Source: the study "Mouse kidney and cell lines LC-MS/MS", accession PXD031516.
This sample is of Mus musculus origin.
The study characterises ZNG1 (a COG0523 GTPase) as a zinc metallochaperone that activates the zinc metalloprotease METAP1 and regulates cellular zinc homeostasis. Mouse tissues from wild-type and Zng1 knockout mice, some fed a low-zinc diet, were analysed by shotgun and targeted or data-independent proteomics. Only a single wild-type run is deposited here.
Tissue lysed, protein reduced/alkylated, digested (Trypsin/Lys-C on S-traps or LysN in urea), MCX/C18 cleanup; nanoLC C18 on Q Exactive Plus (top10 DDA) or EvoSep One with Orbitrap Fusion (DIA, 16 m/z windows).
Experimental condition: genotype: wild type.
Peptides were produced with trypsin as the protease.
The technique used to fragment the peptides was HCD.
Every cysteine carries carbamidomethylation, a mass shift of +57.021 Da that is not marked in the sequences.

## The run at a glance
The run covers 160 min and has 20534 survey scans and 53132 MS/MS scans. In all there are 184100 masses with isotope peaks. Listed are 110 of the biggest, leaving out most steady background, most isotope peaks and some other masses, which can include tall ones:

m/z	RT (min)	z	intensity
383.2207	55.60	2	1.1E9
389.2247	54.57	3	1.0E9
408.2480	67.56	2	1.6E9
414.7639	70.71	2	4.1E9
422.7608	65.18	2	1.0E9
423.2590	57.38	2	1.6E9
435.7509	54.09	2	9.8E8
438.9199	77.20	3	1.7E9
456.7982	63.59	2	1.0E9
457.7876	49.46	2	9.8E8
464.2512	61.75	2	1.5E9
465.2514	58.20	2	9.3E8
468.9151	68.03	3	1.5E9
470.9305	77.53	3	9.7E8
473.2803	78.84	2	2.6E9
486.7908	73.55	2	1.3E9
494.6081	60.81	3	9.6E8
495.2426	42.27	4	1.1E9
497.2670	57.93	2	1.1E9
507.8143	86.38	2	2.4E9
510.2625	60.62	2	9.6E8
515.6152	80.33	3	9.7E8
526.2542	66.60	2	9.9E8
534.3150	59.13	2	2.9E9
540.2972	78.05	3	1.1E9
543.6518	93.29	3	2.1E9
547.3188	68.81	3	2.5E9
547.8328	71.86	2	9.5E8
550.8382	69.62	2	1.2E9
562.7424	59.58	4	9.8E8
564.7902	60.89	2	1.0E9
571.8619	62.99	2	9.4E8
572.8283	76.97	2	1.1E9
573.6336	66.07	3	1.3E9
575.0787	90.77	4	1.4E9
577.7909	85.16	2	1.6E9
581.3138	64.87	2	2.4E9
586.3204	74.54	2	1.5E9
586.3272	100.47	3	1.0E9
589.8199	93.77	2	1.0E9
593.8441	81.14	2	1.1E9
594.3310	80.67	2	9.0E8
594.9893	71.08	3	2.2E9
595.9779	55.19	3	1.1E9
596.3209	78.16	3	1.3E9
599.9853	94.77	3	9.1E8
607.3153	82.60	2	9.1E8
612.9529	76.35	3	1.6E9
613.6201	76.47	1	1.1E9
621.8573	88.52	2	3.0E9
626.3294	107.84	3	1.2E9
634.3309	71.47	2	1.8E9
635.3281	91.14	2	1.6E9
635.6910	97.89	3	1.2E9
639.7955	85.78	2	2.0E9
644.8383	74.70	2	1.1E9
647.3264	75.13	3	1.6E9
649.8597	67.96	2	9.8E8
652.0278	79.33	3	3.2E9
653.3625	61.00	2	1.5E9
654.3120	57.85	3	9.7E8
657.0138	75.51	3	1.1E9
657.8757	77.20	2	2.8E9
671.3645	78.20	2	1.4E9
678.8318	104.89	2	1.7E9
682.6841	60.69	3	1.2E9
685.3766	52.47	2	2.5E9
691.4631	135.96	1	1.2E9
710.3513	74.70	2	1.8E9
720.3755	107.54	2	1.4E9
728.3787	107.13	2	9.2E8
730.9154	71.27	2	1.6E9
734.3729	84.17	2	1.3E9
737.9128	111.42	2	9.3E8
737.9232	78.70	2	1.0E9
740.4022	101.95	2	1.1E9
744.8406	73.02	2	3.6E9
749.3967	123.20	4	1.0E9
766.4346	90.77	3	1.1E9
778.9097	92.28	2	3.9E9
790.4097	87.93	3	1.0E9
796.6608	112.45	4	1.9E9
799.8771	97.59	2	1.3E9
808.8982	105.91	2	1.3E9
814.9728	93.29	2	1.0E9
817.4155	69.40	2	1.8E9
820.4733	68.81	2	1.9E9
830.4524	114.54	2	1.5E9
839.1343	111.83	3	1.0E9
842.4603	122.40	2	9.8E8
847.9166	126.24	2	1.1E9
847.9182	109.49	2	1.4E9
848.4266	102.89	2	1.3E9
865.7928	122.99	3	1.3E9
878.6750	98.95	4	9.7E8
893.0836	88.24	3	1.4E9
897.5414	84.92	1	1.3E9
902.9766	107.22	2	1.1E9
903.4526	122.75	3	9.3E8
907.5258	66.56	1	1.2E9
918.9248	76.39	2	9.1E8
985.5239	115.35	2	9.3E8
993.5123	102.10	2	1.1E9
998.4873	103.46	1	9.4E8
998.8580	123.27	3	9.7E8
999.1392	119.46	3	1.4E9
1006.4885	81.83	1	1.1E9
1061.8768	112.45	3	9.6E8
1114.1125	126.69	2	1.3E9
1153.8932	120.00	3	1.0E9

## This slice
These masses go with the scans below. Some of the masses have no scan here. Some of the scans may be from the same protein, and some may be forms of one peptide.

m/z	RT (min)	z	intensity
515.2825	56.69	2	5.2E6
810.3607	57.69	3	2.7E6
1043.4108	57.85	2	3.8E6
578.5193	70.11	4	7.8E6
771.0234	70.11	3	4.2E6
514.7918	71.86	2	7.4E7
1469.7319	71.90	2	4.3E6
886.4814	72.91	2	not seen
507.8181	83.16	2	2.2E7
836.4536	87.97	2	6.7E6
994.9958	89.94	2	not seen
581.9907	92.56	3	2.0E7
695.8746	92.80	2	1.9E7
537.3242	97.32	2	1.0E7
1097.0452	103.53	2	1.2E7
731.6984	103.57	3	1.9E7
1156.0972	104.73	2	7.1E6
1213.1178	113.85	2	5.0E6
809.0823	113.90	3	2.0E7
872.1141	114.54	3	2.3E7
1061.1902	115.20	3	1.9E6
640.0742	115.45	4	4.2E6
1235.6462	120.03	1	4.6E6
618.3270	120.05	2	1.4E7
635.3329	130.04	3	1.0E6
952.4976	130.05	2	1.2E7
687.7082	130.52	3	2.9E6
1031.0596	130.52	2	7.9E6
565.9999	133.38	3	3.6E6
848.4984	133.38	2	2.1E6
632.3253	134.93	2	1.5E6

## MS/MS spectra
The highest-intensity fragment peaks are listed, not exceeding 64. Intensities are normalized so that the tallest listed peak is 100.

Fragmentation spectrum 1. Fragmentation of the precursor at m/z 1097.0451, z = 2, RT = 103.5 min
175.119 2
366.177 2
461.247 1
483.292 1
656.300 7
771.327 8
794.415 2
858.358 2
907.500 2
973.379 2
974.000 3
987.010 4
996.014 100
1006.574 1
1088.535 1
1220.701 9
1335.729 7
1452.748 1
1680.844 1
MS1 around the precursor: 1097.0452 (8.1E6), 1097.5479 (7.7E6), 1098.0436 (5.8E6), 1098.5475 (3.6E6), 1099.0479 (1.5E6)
Best match: SDPGRETDDTLVLSFVGQTR
Probability correct: 90%
Source protein: DNA damage-binding protein 1 (Ddb1, Q3U1J4)
Fragment matches:
- 996.014: y18²⁺
- 1220.701: y11
- 656.300: internal PGRETD
- 1335.729: y12
- 987.010: y18-H2O²⁺
- 175.119: y1
- 907.500: y8
- 858.358: b8
- 794.415: y7
- 973.379: b9
- 461.247: y4
- 1088.535: parent-NH3²⁺
- 1680.844: y15
- 1006.574: y9

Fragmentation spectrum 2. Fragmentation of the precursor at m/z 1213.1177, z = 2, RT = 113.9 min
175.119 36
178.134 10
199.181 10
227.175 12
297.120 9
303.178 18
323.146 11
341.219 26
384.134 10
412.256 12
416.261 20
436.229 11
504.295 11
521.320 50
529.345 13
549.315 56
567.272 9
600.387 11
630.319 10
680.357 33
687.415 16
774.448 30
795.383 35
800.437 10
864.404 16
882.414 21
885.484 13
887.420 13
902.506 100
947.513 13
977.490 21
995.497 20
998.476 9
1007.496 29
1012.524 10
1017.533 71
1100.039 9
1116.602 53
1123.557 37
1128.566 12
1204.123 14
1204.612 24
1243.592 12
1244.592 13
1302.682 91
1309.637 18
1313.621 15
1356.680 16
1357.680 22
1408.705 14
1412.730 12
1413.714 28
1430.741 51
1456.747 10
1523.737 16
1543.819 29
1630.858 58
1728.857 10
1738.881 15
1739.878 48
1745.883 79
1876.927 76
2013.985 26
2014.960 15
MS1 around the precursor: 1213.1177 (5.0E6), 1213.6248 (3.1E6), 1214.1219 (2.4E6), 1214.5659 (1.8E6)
Best match: ILNAHMDSLQWVDQSSALLQR
Probability correct: 99%
Source protein: Nuclear pore glycoprotein p62 (Nup62, Q63850)
Fragment matches:
- 902.506: y8
- 1302.682: y11
- 1745.883: y15
- 1876.927: y16
- 1017.533: y9
- 1630.858: y14
- 549.315: b5
- 1116.602: y10
- 1430.741: y12
- 521.320: a5
- 1123.557: b10
- 175.119: y1
- 795.383: b7
- 680.357: b6
- 774.448: y7
- 1543.819: y13
- 1007.496: y17²⁺
- 1413.714: y12-NH3
- 341.219: b3
- 2013.985: y17
- 1204.612: parent-NH3²⁺
- 977.490: b9-H2O
- 882.414: b8
- 416.261: y3
- 995.497: b9
- 1309.637: b11
- 303.178: y2
- 1523.737: b13
- 687.415: y6
- 864.404: b8-H2O
- 1408.705: b12
- 1204.123: parent-H2O²⁺
- 885.484: y8-NH3
- 529.345: y4
- 227.175: b2
- 412.256: b4
- 1412.730: y12-H2O
- 600.387: y5
- 436.229: internal LNAH
- 323.146: internal NAH
- 199.181: a2
- 1728.857: y15-NH3
- 384.134: internal HMD
- 1100.039: y19²⁺

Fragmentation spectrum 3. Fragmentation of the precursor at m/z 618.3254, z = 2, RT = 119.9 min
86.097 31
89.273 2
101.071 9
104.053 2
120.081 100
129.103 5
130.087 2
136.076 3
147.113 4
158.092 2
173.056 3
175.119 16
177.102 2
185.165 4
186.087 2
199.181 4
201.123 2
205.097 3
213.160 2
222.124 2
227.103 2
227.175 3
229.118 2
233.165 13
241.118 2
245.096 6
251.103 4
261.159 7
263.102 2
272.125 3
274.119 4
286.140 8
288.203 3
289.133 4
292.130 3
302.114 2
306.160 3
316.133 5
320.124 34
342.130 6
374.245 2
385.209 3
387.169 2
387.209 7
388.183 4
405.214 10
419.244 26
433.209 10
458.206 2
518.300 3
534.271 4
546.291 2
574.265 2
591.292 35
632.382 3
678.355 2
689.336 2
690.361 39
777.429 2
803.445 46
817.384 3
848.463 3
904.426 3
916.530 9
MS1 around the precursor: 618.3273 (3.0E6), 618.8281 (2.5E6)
Best match: GDFILVGDLMR
Probability correct: 99%
Source protein: DNA damage-binding protein 1 (Ddb1, Q3U1J4)
Fragment matches:
- 120.081: imm(F)
- 803.445: y7
- 690.361: y6
- 591.292: y5
- 320.124: b3
- 86.097: imm(L/I)
- 419.244: y3
- 175.119: y1
- 233.165: internal FI-CO
- 405.214: a4
- 433.209: b4
- 916.530: y8
- 286.140: internal GDL
- 261.159: internal FI
- 289.133: y2-NH3
- 185.165: internal LV-CO
- 199.181: internal IL-CO
- 534.271: y4
- 292.130: a3
- 227.175: internal IL
- 306.160: y2
- 173.056: b2
- 272.125: internal VGD
- 385.209: internal LVGD
- 518.300: a5
- 158.092: y1-NH3
- 201.123: internal DL-CO
- 374.245: internal FIL
- 213.160: internal LV
- 546.291: b5
- 104.053: imm(M)
- 302.114: b3-H2O
- 574.265: y5-NH3
- 263.102: internal DF
- 229.118: internal DL

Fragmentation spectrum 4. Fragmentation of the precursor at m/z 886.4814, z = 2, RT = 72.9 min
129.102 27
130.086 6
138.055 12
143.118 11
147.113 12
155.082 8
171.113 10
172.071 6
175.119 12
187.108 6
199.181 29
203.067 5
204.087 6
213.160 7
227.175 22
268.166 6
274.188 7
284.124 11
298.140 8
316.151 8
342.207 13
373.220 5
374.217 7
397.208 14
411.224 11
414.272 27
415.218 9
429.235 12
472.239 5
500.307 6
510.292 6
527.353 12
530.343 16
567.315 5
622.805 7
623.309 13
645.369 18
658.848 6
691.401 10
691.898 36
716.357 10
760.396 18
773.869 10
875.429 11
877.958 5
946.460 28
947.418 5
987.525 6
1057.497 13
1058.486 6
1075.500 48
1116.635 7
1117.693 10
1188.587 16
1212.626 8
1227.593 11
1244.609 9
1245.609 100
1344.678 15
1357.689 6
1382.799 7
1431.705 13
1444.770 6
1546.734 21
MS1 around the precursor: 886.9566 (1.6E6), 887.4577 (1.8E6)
Best match: NGIGIHEHASIDLPGIK as its M+1 isotope
Probability correct: 85%
Source protein: DNA damage-binding protein 1 (Ddb1, Q3U1J4)
Fragment matches:
- 1245.609: b12+i
- 129.102: y1-H2O
- 414.272: y4
- 623.309: b12²⁺+i
- 147.113: y1
- 527.353: y5
- 1227.593: b12-NH3
- 1244.609: b12
- 622.805: b12²⁺
- 130.086: y1-NH3
- 658.848: y12²⁺
- 1357.689: b13
- 172.071: b2

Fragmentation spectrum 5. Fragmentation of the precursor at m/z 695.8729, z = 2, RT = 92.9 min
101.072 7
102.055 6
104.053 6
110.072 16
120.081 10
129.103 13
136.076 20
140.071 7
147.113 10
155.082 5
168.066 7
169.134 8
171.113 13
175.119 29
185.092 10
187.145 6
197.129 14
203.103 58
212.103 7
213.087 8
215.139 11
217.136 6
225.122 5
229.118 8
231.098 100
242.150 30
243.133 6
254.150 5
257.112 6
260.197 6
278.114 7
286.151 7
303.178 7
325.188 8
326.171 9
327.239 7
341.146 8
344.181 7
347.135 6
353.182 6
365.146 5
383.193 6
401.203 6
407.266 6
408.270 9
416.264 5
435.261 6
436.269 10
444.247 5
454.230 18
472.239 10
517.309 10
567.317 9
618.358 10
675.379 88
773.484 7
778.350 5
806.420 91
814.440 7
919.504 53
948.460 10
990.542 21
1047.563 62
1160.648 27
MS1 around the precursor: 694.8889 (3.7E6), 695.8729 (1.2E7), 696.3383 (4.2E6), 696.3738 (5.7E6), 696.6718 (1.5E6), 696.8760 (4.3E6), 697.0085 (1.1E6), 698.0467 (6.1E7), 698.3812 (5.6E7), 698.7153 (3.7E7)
Best match: TELGALMGTTLQR
Probability correct: 99%
Source protein: Ubiquitin carboxyl-terminal hydrolase 4 (Usp4, P35123)
Fragment matches:
- 231.098: b2
- 806.420: y7
- 675.379: y6
- 1047.563: y10
- 203.103: a2
- 919.504: y8
- 242.150: internal LQ
- 175.119: y1
- 1160.648: y11
- 990.542: y9
- 454.230: b5-H2O
- 197.129: internal TL-H2O
- 171.113: internal LG
- 215.139: internal TL
- 472.239: b5
- 618.358: y5
- 517.309: y4
- 326.171: b3-H2O
- 567.317: b6-H2O
- 213.087: b2-H2O
- 344.181: b3
- 286.151: y2-NH3
- 303.178: y2
- 101.072: imm(Q)
- 187.145: internal TL-CO
- 243.133: internal EL
- 104.053: imm(M)
- 102.055: imm(E)
- 401.203: b4
- 383.193: b4-H2O
- 225.122: internal EL-H2O
- 416.264: y3
- 444.247: a5

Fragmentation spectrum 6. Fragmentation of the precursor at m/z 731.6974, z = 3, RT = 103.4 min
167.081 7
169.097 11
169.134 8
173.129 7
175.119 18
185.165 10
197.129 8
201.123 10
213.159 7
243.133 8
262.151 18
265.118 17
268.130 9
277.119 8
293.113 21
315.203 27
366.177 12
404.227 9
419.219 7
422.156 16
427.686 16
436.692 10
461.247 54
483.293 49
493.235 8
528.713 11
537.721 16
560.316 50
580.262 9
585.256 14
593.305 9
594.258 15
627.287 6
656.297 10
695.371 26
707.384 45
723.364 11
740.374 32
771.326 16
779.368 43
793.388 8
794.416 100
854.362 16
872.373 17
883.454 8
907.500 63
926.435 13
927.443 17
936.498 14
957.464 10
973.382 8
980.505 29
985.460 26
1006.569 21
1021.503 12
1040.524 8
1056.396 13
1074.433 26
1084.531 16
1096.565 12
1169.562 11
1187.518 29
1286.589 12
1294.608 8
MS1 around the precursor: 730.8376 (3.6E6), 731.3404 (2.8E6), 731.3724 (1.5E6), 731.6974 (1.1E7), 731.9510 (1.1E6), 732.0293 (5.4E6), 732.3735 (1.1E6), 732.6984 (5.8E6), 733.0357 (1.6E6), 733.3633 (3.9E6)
The same neutral mass as scan 1, at another charge and at about the same time. Shared peaks include that scan's b9, y1, y4, y7, y8 and y9.
Best match: SDPGRETDDTLVLSFVGQTR
Probability correct: 99%
Source protein: DNA damage-binding protein 1 (Ddb1, Q3U1J4)
Fragment matches:
- 794.416: y7
- 907.500: y8
- 461.247: y4
- 560.316: y5
- 707.384: y6
- 1187.518: b11
- 1074.433: b10
- 1006.569: y9
- 175.119: y1
- 537.721: b10²⁺
- 594.258: b11²⁺
- 585.256: b11-H2O²⁺
- 1286.589: b12
- 528.713: b10-H2O²⁺
- 185.165: internal LV-CO
- 201.123: internal LS
- 656.297: internal PGRETD
- 404.227: y3
- 973.382: b9
- 213.159: internal LV
- 173.129: internal LS-CO

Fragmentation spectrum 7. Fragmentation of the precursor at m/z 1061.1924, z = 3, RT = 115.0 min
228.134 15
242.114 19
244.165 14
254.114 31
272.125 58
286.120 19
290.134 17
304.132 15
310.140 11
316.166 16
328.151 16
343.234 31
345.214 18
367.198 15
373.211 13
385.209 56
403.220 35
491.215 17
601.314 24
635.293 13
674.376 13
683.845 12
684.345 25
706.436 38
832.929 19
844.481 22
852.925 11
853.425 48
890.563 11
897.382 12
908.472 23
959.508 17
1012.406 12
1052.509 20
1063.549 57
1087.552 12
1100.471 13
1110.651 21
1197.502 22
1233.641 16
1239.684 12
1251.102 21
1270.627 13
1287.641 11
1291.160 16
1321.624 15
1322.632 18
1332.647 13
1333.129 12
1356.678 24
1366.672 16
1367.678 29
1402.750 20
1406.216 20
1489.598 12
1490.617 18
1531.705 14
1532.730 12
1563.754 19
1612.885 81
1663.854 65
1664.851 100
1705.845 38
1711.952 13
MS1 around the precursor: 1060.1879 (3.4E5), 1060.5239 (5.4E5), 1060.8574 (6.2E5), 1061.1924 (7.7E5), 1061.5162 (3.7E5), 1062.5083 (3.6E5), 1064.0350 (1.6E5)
Best match: STTLIYPTEYCSVPGGFNKPPSEYFPVK as its M+3 isotope
Probability correct: 40%
Lower-ranked matches: STTLIYPTEYCSVPGGFN(deam)KPPSEYFPVK as its M+2 isotope 15%
Source protein: Proteasome activator complex subunit 4 (Psme4, Q5SSW2), if the peptide is right
Fragment matches, taking the likeliest candidate:
- 1664.851: y15+i
- 1663.854: y15
- 272.125: b3-H2O
- 1063.549: y9
- 385.209: b4-H2O
- 403.220: b4
- 343.234: y3
- 601.314: internal PGGFNK
- 290.134: b3
- 491.215: internal YPTE
- 328.151: internal PTE
- 310.140: internal PTE-H2O

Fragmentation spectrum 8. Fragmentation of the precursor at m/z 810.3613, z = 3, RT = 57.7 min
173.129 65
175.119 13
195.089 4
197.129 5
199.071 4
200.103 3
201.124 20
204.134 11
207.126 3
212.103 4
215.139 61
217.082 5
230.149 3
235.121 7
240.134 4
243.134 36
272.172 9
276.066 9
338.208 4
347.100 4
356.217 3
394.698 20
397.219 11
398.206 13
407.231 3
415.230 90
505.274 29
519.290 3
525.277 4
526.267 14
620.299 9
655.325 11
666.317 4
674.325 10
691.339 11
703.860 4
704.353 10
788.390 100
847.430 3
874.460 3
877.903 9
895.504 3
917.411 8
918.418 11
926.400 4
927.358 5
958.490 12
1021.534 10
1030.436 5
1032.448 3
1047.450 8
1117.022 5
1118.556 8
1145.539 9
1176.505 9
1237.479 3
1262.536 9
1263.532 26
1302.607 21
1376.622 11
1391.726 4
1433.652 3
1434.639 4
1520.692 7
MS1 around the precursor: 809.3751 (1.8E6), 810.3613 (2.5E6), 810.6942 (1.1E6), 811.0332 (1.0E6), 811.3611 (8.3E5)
Best match: TVCDAQPHSMPSCGLPADTQTR
Probability correct: 99%
Source protein: Small kinetochore-associated protein (Knstrn, Q9D9Z1)
Fragment matches:
- 788.390: y7
- 173.129: a2
- 505.274: y4
- 1302.607: y12
- 201.124: b2
- 394.698: y7²⁺
- 175.119: y1
- 958.490: y9
- 691.339: y6
- 877.903: y16²⁺
- 620.299: y5
- 1520.692: y14
- 347.100: internal CDA
- 1433.652: y13

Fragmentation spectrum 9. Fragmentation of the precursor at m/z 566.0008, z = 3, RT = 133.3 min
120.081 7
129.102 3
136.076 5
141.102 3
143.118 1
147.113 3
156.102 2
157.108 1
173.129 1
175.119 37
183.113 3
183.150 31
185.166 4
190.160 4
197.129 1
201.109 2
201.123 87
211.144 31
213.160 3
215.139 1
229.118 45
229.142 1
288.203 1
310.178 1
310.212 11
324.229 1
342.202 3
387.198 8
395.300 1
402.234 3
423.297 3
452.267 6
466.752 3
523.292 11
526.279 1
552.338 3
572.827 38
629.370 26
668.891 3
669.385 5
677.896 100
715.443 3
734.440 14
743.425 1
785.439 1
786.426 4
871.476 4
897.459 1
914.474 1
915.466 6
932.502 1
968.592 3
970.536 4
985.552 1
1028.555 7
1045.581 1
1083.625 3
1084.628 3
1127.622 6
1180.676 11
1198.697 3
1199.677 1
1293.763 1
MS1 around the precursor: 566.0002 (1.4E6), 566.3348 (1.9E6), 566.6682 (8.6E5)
Best match: DIIPLVLEFLRPDR
Probability correct: 99%
Source protein: Proteasome activator complex subunit 4 (Psme4, Q5SSW2)
Fragment matches:
- 677.896: y11²⁺
- 201.123: a2
- 229.118: b2
- 572.827: y9²⁺
- 175.119: y1
- 183.150: internal IP-CO
- 211.144: internal IP
- 629.370: y10²⁺
- 734.440: y12²⁺
- 310.212: internal PLV
- 523.292: y8²⁺
- 387.198: y3
- 1028.555: y8-NH3
- 120.081: imm(F)
- 452.267: y11³⁺
- 1127.622: y9-NH3
- 915.466: y7-NH3
- 669.385: y11-NH3²⁺
- 185.166: internal LV-CO
- 786.426: y6-NH3
- 342.202: b3
- 402.234: y6²⁺
- 668.891: y11-H2O²⁺
- 423.297: internal IPLV
- 213.160: internal LV
- 552.338: b5
- 466.752: y7²⁺
- 324.229: internal IIP
- 785.439: y6-H2O
- 157.108: y1-H2O
- 526.279: y4-NH3
- 1045.581: y8
- 932.502: y7

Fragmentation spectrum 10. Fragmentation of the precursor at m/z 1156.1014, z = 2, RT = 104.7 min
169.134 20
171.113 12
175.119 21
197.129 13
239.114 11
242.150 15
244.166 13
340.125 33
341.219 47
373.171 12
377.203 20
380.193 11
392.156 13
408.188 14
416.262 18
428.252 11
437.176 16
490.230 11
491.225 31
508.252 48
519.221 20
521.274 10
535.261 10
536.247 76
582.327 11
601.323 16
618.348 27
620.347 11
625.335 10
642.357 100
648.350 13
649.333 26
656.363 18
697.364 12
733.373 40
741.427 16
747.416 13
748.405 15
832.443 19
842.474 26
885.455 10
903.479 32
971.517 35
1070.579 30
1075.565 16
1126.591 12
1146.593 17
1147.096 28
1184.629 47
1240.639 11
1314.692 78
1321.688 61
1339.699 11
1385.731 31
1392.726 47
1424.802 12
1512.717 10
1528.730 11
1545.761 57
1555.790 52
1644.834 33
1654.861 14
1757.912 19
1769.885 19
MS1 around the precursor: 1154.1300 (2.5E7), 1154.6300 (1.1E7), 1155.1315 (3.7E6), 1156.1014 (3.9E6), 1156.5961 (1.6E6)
Best match: VALSGLDVYAHNVETVPELQR as its M+1 isotope
Probability correct: 90%
Source protein: Lipoyl synthase, mitochondrial (Lias, Q99M04)
Fragment matches:
- 642.357: y5
- 1321.688: y11
- 1555.790: y13
- 1392.726: y12
- 1184.629: y10
- 971.517: y8
- 1070.579: y9
- 1147.096: parent-NH3²⁺
- 842.474: y7
- 175.119: y1
- 1769.885: y15
- 416.262: y3
- 656.363: b7
- 741.427: y6
- 1654.861: y14
- 1126.591: b11
- 171.113: b2
- 373.171: internal SGLD
- 1240.639: b12
- 1339.699: b13
- 428.252: b5
- 625.335: y5-NH3

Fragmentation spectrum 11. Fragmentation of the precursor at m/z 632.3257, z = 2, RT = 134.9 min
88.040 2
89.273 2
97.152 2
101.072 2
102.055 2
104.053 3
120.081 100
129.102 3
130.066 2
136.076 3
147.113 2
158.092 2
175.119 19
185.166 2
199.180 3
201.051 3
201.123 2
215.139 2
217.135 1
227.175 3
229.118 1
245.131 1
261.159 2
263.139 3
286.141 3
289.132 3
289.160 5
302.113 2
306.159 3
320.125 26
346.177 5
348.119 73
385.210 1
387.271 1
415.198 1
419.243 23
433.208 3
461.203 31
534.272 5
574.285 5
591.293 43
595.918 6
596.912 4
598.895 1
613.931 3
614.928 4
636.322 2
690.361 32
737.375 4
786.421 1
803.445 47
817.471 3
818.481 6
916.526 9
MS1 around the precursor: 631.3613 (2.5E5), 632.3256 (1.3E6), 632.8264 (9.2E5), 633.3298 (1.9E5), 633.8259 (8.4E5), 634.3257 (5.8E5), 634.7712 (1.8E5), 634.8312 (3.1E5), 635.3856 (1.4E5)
Relative to scan 3, this peptide measures about 28.00 Da heavier. Recurring here: scan 3's y1, y2, y3, y4, y5, y6, y7 and y8. Moved by the same mass: scan 3's b2 to 201.051, b3 to 348.119, b4 to 461.203, b5 to 574.285.
Best match: (fo)-GDFILVGDLMR
Probability correct: 90%
Source protein: DNA damage-binding protein 1 (Ddb1, Q3U1J4)
Fragment matches:
- 120.081: imm(F)
- 348.119: b3
- 803.445: y7
- 591.293: y5
- 690.361: y6
- 461.203: b4
- 320.125: a3
- 419.243: y3
- 175.119: y1
- 916.526: y8
- 534.272: y4
- 574.285: b5
- 201.051: b2
- 306.159: y2
- 104.053: imm(M)
- 199.180: internal IL-CO
- 289.132: y2-NH3
- 286.141: internal GDL
- 227.175: internal IL
- 433.208: a4
- 201.123: internal DL-CO
- 158.092: y1-NH3
- 261.159: internal FI
- 88.040: imm(D)
- 229.118: internal DL
- 245.131: internal LM
- 217.135: internal LM-CO
- 786.421: y7-NH3
- 385.210: internal LVGD

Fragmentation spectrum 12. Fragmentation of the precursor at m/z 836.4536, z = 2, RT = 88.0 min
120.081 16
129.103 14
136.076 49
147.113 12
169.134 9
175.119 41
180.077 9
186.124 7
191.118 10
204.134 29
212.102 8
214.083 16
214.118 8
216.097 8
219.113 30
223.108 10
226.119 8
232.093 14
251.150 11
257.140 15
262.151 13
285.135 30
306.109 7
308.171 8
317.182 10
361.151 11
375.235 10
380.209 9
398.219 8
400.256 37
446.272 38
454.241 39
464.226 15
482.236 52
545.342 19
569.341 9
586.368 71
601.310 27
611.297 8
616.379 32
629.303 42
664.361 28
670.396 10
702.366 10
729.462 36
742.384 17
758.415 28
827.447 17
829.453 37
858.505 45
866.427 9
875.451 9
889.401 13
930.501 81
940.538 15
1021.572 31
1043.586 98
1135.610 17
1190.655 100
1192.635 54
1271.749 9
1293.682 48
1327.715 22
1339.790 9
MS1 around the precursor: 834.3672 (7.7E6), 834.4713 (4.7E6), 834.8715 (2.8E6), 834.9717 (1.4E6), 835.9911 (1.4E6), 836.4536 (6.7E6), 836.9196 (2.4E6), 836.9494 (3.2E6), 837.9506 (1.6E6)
Best match: SSGLHFLTAGDQGILR
Probability correct: 90%
Source protein: Transducin beta-like protein 3 (Tbl3, Q8C4J7)
Fragment matches:
- 1190.655: y11
- 1043.586: y10
- 930.501: y9
- 586.368: y5
- 482.236: b5
- 629.303: b6
- 175.119: y1
- 454.241: a5
- 829.453: y8
- 285.135: internal HF
- 664.361: y12²⁺
- 758.415: y7
- 601.310: a6
- 1327.715: y12
- 742.384: b7
- 827.447: parent-H2O²⁺
- 120.081: imm(F)
- 214.083: b3-H2O
- 257.140: internal HF-CO
- 464.226: b5-H2O
- 232.093: b3
- 251.150: internal LH
- 569.341: y5-NH3
- 398.219: internal LHF
- 611.297: b6-H2O
- 308.171: internal GLH

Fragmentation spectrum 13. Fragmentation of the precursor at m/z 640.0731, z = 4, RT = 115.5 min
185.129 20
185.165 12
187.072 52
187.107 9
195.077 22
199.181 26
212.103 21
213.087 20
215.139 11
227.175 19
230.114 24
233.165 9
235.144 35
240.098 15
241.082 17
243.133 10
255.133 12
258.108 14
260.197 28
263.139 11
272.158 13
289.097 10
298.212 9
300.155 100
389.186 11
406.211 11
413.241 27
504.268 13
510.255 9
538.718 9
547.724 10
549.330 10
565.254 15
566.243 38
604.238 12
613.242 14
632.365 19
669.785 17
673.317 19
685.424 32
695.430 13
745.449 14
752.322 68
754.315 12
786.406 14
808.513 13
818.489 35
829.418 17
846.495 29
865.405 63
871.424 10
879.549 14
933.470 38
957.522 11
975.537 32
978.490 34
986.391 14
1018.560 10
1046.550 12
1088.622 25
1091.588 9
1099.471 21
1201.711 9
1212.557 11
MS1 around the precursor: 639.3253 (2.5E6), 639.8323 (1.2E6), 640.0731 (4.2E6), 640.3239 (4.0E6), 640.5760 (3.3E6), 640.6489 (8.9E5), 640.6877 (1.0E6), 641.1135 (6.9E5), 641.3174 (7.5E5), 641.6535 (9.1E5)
Best match: QEPTTDHTDSMLLLETLKDELK
Probability correct: 90%
Source protein: Small kinetochore-associated protein (Knstrn, Q9D9Z1)
Fragment matches:
- 975.537: y8
- 846.495: y7
- 260.197: y2
- 1088.622: y9
- 230.114: a2
- 632.365: y5
- 669.785: b12-H2O²⁺
- 241.082: b2-NH3
- 240.098: b2-H2O
- 745.449: y6
- 613.242: b11-H2O²⁺
- 258.108: b2
- 504.268: y4
- 957.522: y8-H2O
- 547.724: b10-H2O²⁺
- 1201.711: y10
Probable co-eluting peptide: DALLLWCQMK/2 at m/z 639.32, with b2 187.072, b3 300.155, y3 406.211, b4 413.241, y4 566.243, y5 752.322, y6 865.405, y7 978.490

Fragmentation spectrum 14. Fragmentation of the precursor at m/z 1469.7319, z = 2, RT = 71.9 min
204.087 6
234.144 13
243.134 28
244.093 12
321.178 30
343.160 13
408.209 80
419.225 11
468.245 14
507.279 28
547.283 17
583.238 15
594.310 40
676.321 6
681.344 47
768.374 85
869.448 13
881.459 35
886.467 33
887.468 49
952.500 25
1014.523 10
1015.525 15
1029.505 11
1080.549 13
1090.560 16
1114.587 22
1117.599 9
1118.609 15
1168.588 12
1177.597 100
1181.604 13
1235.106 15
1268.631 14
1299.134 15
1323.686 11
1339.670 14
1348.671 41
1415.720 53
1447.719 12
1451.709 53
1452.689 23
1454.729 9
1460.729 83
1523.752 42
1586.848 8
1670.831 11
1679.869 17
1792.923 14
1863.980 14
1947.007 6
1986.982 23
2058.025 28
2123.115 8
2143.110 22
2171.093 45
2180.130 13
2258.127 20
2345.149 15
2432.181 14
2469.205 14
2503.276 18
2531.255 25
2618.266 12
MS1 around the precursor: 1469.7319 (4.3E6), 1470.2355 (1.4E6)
Best match: IEVQDSSGGTTALRPSASTQALSSSVSSSK
Probability correct: 99%
Source protein: DNA damage-binding protein 1 (Ddb1, Q3U1J4)
Fragment matches:
- 1177.597: y25²⁺
- 768.374: y8
- 1460.729: parent-H2O²⁺
- 408.209: y4
- 1415.720: b14
- 681.344: y7
- 2171.093: b22
- 1523.752: y16
- 1348.671: y28²⁺
- 594.310: y6
- 881.459: y9
- 321.178: y3
- 243.134: b2
- 2058.025: b21
- 507.279: y5
- 2531.255: b26
- 952.500: y10
- 1986.982: b20
- 2143.110: a22
- 2258.127: b23
- 2503.276: a26
- 1679.869: y17
- 1090.560: y23²⁺
- 2345.149: b24
- 1299.134: y27²⁺
- 1235.106: y26²⁺
- 1339.670: y14
- 1792.923: y18
- 1268.631: y13
- 1863.980: y19
- 2469.205: y26
- 2432.181: b25
- 2180.130: y23
- 1181.604: y12
- 1080.549: y11
- 343.160: internal VQD
- 234.144: y2
- 2618.266: b27
- 244.093: internal QD
- 1168.588: y25-H2O²⁺
- 1029.505: b21²⁺
- 1670.831: b17
- 2123.115: y22
- 1947.007: y20-H2O

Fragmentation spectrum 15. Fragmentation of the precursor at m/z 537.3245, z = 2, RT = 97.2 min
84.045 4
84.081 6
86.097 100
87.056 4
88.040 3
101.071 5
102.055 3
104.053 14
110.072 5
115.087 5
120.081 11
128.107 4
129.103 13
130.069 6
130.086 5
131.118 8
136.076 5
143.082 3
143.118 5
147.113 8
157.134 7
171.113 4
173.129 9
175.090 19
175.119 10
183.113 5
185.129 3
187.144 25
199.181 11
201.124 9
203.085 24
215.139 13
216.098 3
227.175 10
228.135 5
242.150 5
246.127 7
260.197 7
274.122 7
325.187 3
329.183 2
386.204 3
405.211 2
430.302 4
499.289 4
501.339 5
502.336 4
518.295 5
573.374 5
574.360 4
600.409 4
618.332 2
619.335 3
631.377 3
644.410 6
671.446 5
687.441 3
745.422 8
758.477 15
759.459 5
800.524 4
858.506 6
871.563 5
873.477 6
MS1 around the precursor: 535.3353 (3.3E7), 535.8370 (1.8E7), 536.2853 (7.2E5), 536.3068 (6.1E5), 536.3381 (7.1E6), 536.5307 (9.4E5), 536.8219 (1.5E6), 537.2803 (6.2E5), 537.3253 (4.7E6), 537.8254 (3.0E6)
Best match: MAISAVAGILK
Probability correct: 99%
Source protein: Proteasome activator complex subunit 4 (Psme4, Q5SSW2)
Fragment matches:
- 86.097: imm(L/I)
- 203.085: b2
- 175.090: a2
- 758.477: y8
- 104.053: imm(M)
- 129.103: y1-H2O
- 199.181: internal IL-CO
- 227.175: internal IL
- 173.129: internal IS-CO
- 201.124: internal IS
- 147.113: y1
- 157.134: internal AI-CO
- 260.197: y2
- 84.081: imm(K-NH3)
- 501.339: y5
- 671.446: y7
- 130.086: y1-NH3
- 143.118: internal AV-CO
- 242.150: internal AVA
- 228.135: internal VAG
- 871.563: y9
- 183.113: internal IS-H2O
- 430.302: y4
- 600.409: y6
- 171.113: internal AV
- 185.129: internal AI
- 329.183: internal SAVA

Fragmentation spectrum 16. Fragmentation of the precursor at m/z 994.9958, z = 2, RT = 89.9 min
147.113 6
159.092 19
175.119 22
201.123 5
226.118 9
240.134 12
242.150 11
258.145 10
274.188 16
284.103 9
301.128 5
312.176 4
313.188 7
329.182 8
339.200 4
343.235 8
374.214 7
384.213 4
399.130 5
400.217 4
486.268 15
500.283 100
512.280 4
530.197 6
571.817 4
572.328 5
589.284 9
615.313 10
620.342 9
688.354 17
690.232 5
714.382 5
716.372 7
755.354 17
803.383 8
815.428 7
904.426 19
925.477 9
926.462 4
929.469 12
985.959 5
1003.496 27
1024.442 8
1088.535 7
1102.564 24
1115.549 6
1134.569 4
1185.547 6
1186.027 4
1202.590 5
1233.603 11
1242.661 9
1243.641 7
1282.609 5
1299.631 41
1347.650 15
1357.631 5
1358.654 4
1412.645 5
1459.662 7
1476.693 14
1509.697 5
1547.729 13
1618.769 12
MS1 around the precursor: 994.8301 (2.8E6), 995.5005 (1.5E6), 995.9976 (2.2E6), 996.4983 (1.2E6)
Best match: LSGIAAENMVVTDVYNHR
Probability correct: 99%
Source protein: Ubiquitin carboxyl-terminal hydrolase 4 (Usp4, P35123)
Fragment matches:
- 1003.496: y8
- 1102.564: y9
- 175.119: y1
- 904.426: y7
- 688.354: y5
- 1347.650: y11
- 1476.693: y12
- 1547.729: y13
- 1618.769: y14
- 240.134: b3-H2O
- 1233.603: y10
- 242.150: internal GIA
- 258.145: b3
- 589.284: y4
- 803.383: y6
- 329.182: internal SGIA
- 1459.662: y12-NH3
- 313.188: internal GIAA
- 201.123: b2
- 312.176: y2

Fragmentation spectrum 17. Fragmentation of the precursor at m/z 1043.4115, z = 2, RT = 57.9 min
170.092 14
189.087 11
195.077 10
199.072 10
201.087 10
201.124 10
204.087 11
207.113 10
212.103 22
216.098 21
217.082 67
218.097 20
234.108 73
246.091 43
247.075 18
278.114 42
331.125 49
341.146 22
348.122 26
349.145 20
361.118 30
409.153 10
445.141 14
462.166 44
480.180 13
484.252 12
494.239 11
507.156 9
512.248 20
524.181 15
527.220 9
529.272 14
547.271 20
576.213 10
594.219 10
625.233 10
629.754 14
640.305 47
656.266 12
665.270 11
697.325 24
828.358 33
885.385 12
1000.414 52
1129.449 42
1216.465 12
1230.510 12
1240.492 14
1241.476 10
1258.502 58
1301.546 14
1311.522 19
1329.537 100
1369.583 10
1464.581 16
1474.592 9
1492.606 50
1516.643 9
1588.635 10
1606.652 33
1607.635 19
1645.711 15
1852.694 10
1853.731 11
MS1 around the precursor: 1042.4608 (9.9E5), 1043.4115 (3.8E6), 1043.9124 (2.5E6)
Best match: LSSSHQGMGDEEAYNMDTN
Probability correct: 99%
Source protein: Ubiquitin carboxyl-terminal hydrolase 4 (Usp4, P35123)
Fragment matches:
- 1329.537: b13
- 234.108: y2
- 217.082: y2-NH3
- 1258.502: b12
- 1000.414: b10
- 1492.606: b14
- 331.125: y3-H2O
- 640.305: b6
- 462.166: y4-H2O
- 246.091: internal NM
- 1129.449: b11
- 278.114: internal YN
- 828.358: b8
- 1606.652: b15
- 361.118: internal NMD
- 348.122: internal MDT
- 697.325: b7
- 216.098: y2-H2O
- 512.248: b5
- 218.097: internal NM-CO
- 1311.522: b13-H2O
- 247.075: internal MD
- 524.181: internal YNMD
- 1301.546: a13
- 629.754: b12²⁺
- 1240.492: b12-H2O
- 480.180: y4
- 484.252: a5
- 656.266: b13-H2O²⁺
- 1230.510: a12
- 885.385: b9
- 665.270: b13²⁺
- 494.239: b5-H2O
- 409.153: internal YNM
- 576.213: y5-H2O
- 1241.476: b12-NH3
- 201.087: internal EA
- 594.219: y5
- 1852.694: b17
- 1588.635: b15-H2O
- 201.124: b2
- 1474.592: b14-H2O

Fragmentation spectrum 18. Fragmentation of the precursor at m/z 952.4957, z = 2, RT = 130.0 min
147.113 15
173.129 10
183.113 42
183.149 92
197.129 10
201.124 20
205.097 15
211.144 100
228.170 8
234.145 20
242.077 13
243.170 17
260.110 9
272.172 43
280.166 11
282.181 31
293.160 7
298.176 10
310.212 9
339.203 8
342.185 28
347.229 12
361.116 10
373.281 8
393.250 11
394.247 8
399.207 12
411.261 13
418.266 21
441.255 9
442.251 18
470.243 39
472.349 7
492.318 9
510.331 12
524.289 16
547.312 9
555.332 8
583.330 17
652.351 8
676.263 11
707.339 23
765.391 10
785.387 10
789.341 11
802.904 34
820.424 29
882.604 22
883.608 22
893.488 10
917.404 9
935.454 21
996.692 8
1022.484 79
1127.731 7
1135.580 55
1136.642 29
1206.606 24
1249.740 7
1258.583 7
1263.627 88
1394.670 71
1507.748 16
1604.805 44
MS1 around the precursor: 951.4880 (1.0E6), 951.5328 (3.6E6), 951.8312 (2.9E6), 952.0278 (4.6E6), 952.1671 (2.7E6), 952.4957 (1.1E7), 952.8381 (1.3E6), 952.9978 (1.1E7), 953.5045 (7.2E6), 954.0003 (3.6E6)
Best match: VTVPLMGAISDLCEALSK
Probability correct: 99%
Source protein: Ubiquitin carboxyl-terminal hydrolase 4 (Usp4, P35123)
Fragment matches:
- 211.144: internal PL
- 183.149: internal PL-CO
- 1263.627: y12
- 1022.484: y9
- 1394.670: y13
- 1604.805: y15
- 183.113: b2-H2O
- 470.243: internal PLMGA
- 802.904: y15²⁺
- 282.181: b3-H2O
- 820.424: y7
- 342.185: internal PLM
- 1206.606: y11
- 707.339: y6
- 418.266: y4
- 935.454: y8
- 201.124: b2
- 234.145: y2
- 583.330: internal PLMGAI
- 1507.748: y14
- 147.113: y1
- 411.261: internal TVPL
- 510.331: b5
- 399.207: internal PLMG
- 347.229: y3
- 280.166: internal TVP-H2O
- 361.116: internal CEA
- 298.176: internal TVP
- 197.129: internal VP
- 173.129: a2
- 492.318: b5-H2O
- 310.212: internal VPL
- 547.312: y5
- 441.255: internal VPLM

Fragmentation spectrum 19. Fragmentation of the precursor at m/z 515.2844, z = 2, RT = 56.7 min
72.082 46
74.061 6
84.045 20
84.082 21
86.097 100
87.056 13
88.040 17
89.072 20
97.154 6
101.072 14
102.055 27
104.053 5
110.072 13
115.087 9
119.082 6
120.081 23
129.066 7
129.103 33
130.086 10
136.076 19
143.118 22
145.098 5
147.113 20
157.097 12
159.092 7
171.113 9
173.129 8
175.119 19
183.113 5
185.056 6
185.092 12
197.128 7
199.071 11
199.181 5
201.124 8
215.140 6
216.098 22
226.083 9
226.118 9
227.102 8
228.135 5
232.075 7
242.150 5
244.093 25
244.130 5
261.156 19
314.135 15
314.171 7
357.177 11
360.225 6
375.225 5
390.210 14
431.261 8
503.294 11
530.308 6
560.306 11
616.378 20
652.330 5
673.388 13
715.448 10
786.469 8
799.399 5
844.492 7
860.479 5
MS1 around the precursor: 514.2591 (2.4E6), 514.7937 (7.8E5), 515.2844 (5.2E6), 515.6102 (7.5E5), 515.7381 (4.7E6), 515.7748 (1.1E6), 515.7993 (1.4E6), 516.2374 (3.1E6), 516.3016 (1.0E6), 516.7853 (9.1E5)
Best match: NELLEAVNK
Probability correct: 99%
Source protein: Small kinetochore-associated protein (Knstrn, Q9D9Z1)
Fragment matches:
- 86.097: imm(L/I)
- 72.082: imm(V)
- 129.103: y1-H2O
- 102.055: imm(E)
- 244.093: b2
- 216.098: a2
- 84.082: imm(K-NH3)
- 84.045: imm(E-H2O)
- 147.113: y1
- 261.156: y2
- 673.388: y6
- 87.056: a1
- 357.177: b3
- 560.306: y5
- 130.086: y1-NH3
- 226.083: b2-H2O
- 431.261: y4
- 786.469: y7
- 314.171: internal LEA
- 360.225: y3
- 652.330: b6-H2O
- 244.130: y2-NH3

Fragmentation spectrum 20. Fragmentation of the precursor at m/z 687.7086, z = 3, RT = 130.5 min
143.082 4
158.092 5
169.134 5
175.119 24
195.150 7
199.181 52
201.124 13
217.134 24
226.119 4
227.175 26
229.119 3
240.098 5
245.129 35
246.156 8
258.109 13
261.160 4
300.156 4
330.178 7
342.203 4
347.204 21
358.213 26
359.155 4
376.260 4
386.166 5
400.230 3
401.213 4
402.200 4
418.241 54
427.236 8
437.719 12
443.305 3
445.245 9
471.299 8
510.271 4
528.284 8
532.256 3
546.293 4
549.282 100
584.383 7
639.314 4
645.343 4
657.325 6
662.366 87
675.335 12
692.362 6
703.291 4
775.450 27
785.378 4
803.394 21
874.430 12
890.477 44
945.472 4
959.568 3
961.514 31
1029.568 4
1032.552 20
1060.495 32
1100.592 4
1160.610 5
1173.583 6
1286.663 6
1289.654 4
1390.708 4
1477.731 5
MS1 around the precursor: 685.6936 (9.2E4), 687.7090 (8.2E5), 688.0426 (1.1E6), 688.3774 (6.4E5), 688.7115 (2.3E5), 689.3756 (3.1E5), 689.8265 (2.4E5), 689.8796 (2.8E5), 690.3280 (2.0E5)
Best match: ILPFLSTEQAADILMATAR
Probability correct: 99%
Source protein: Protein PAT1 homolog 1 (Patl1, Q3TC46)
Fragment matches:
- 549.282: y5
- 662.366: y6
- 418.241: y4
- 199.181: a2
- 890.477: y8
- 245.129: internal PF
- 961.514: y9
- 775.450: y7
- 227.175: b2
- 358.213: internal LPF
- 175.119: y1
- 217.134: internal PF-CO
- 347.204: y3
- 1032.552: y10
- 201.124: internal LS
- 258.109: internal EQ
- 675.335: internal PFLSTE
- 445.245: internal PFLS
- 471.299: b4
- 246.156: y2
- 330.178: y3-NH3
- 584.383: b5
- 1286.663: b12
- 1477.731: y14
- 1160.610: y11
- 386.166: internal QAAD
- 240.098: internal EQ-H2O
- 158.092: y1-NH3
- 300.156: internal ADI
- 401.213: y4-NH3
- 1029.568: b9
- 1100.592: b10
- 1390.708: y13
- 261.160: internal FL
- 143.082: internal AA
- 645.343: y6-NH3
- 342.203: internal DIL
- 1289.654: y12
- 359.155: internal TEQ
- 546.293: internal PFLST
- 229.119: internal DI
- 400.230: y4-H2O
- 443.305: a4
- 532.256: y5-NH3

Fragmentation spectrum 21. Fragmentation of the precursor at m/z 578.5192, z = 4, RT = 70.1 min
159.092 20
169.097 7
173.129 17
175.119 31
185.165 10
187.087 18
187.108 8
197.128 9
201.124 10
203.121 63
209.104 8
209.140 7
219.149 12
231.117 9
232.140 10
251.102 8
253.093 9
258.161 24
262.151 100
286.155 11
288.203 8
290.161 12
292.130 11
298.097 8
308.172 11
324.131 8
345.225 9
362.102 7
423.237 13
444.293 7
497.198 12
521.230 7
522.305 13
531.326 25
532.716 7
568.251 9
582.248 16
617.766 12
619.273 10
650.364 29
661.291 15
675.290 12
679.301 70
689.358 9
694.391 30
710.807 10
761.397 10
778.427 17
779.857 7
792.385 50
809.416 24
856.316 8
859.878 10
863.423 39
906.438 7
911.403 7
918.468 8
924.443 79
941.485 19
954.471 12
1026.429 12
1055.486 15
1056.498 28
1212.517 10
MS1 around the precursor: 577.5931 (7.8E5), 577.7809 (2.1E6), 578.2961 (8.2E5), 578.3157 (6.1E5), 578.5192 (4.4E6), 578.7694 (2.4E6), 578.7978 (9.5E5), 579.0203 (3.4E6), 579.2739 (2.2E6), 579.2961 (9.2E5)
Best match: VWGLHCSQLDDHAITGGSDSR
Probability correct: 99%
Source protein: Transducin beta-like protein 3 (Tbl3, Q8C4J7)
Fragment matches:
- 262.151: y2
- 679.301: y7
- 792.385: y8
- 863.423: y9
- 175.119: y1
- 258.161: a2
- 159.092: imm(W)
- 661.291: y7-H2O
- 423.237: internal HAIT
- 308.172: internal GLH
- 286.155: b2
- 859.878: y16²⁺
- 619.273: y17³⁺
- 1212.517: y12-H2O
- 253.093: internal DH
- 298.097: internal HC
- 209.104: internal HA
- 324.131: internal DHA
- 521.230: y5
- 779.857: y15²⁺

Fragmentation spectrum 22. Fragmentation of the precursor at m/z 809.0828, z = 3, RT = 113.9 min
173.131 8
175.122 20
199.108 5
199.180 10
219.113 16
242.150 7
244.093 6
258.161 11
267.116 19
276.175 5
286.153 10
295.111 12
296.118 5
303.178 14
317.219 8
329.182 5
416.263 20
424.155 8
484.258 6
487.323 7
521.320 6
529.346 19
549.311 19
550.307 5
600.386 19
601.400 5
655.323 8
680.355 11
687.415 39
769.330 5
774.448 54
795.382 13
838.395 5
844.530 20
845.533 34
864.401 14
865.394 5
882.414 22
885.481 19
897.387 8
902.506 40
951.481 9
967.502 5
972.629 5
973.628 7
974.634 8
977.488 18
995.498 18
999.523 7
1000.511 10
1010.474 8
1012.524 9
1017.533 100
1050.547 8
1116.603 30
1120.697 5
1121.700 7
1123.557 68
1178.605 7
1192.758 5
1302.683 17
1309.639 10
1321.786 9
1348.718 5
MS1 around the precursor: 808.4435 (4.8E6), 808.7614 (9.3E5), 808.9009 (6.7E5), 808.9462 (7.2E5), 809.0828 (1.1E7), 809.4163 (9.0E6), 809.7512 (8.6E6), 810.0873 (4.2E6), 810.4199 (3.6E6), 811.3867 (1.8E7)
The same neutral mass as scan 2, at another charge and at about the same time. Recurring here: scan 2's y4, y5, y6, y7, y8, y9, y10 and y11.
Best match: ILNAHMDSLQWVDQSSALLQR
Probability correct: 99%
Source protein: Nuclear pore glycoprotein p62 (Nup62, Q63850)
Fragment matches:
- 1017.533: y9
- 1123.557: b10
- 774.448: y7
- 902.506: y8
- 687.415: y6
- 1116.603: y10
- 882.414: b8
- 175.122: y1
- 416.263: y3
- 600.386: y5
- 549.311: b5
- 529.346: y4
- 885.481: y8-NH3
- 977.488: b9-H2O
- 995.498: b9
- 1302.683: y11
- 303.178: y2
- 864.401: b8-H2O
- 795.382: b7
- 680.355: b6
- 286.153: y2-NH3
- 1000.511: y9-NH3
- 199.180: a2
- 1309.639: b11
- 655.323: b11²⁺
- 999.523: y9-H2O
- 242.150: internal LQ
- 521.320: a5
- 244.093: internal DQ
- 329.182: internal SLQ
- 967.502: a9
- 865.394: b8-NH3
Probable co-eluting peptide: TPAGLQVLNDYLADK/2 at m/z 809.43, with b2 199.108, y7 838.395, y8 951.481, y9 1050.547, y10 1178.605, y12 1348.718

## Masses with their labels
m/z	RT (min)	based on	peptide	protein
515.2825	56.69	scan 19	NELLEAVNK	Knstrn
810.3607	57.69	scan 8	TVCDAQPHSMPSCGLPADTQTR	Knstrn
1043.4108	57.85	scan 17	LSSSHQGMGDEEAYNMDTN	Usp4
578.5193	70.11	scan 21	VWGLHCSQLDDHAITGGSDSR	Tbl3
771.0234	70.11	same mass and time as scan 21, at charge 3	VWGLHCSQLDDHAITGGSDSR	Tbl3
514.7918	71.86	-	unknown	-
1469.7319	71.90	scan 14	IEVQDSSGGTTALRPSASTQALSSSVSSSK	Ddb1
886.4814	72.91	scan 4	NGIGIHEHASIDLPGIK as its M+1 isotope	Ddb1
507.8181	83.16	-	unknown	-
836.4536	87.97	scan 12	SSGLHFLTAGDQGILR	Tbl3
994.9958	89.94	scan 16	LSGIAAENMVVTDVYNHR	Usp4
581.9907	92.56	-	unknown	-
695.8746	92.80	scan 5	TELGALMGTTLQR	Usp4
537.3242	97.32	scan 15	MAISAVAGILK	Psme4
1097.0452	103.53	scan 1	SDPGRETDDTLVLSFVGQTR	Ddb1
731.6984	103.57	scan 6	SDPGRETDDTLVLSFVGQTR	Ddb1
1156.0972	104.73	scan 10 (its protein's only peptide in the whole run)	VALSGLDVYAHNVETVPELQR as its M+1 isotope	Lias (rests on one peptide)
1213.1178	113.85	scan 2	ILNAHMDSLQWVDQSSALLQR	Nup62
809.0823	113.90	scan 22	ILNAHMDSLQWVDQSSALLQR	Nup62
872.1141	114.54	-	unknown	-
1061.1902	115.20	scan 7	STTLIYPTEYCSVPGGFNKPPSEYFPVK as its M+3 isotope (only a guess)	Psme4, if the peptide is right
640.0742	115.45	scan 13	QEPTTDHTDSMLLLETLKDELK	Knstrn
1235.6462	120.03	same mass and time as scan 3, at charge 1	GDFILVGDLMR	Ddb1
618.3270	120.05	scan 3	GDFILVGDLMR	Ddb1
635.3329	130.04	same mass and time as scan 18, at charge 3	VTVPLMGAISDLCEALSK	Usp4
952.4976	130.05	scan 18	VTVPLMGAISDLCEALSK	Usp4
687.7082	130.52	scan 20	ILPFLSTEQAADILMATAR	Patl1
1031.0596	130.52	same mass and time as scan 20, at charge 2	ILPFLSTEQAADILMATAR	Patl1
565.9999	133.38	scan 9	DIIPLVLEFLRPDR	Psme4
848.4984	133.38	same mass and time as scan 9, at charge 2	DIIPLVLEFLRPDR	Psme4
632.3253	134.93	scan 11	(fo)-GDFILVGDLMR	Ddb1

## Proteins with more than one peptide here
- Scans 1, 3, 4, 6, 11 and 14: 4 peptides of DNA damage-binding protein 1 (Ddb1, Q3U1J4). These scans cover residues 392-408, 415-434, 740-769 and 918-928 of its 1140 residues.
- Scans 5, 16, 17 and 18: 4 peptides of Ubiquitin carboxyl-terminal hydrolase 4 (Usp4, P35123). These scans cover residues 18-30, 507-542 and 944-962 of its 962 residues.
- Scans 8, 13 and 19: 3 peptides of Small kinetochore-associated protein (Knstrn, Q9D9Z1). These scans cover residues 84-105, 176-184 and 234-255 of its 312 residues.
- Scans 9 and 15: 2 peptides of Proteasome activator complex subunit 4 (Psme4, Q5SSW2). These scans cover residues 1003-1016 and 1203-1213 of its 1843 residues. Scan 7 may belong here too.
- Scans 12 and 21: 2 peptides of Transducin beta-like protein 3 (Tbl3, Q8C4J7). These scans cover residues 257-272 and 608-628 of its 801 residues.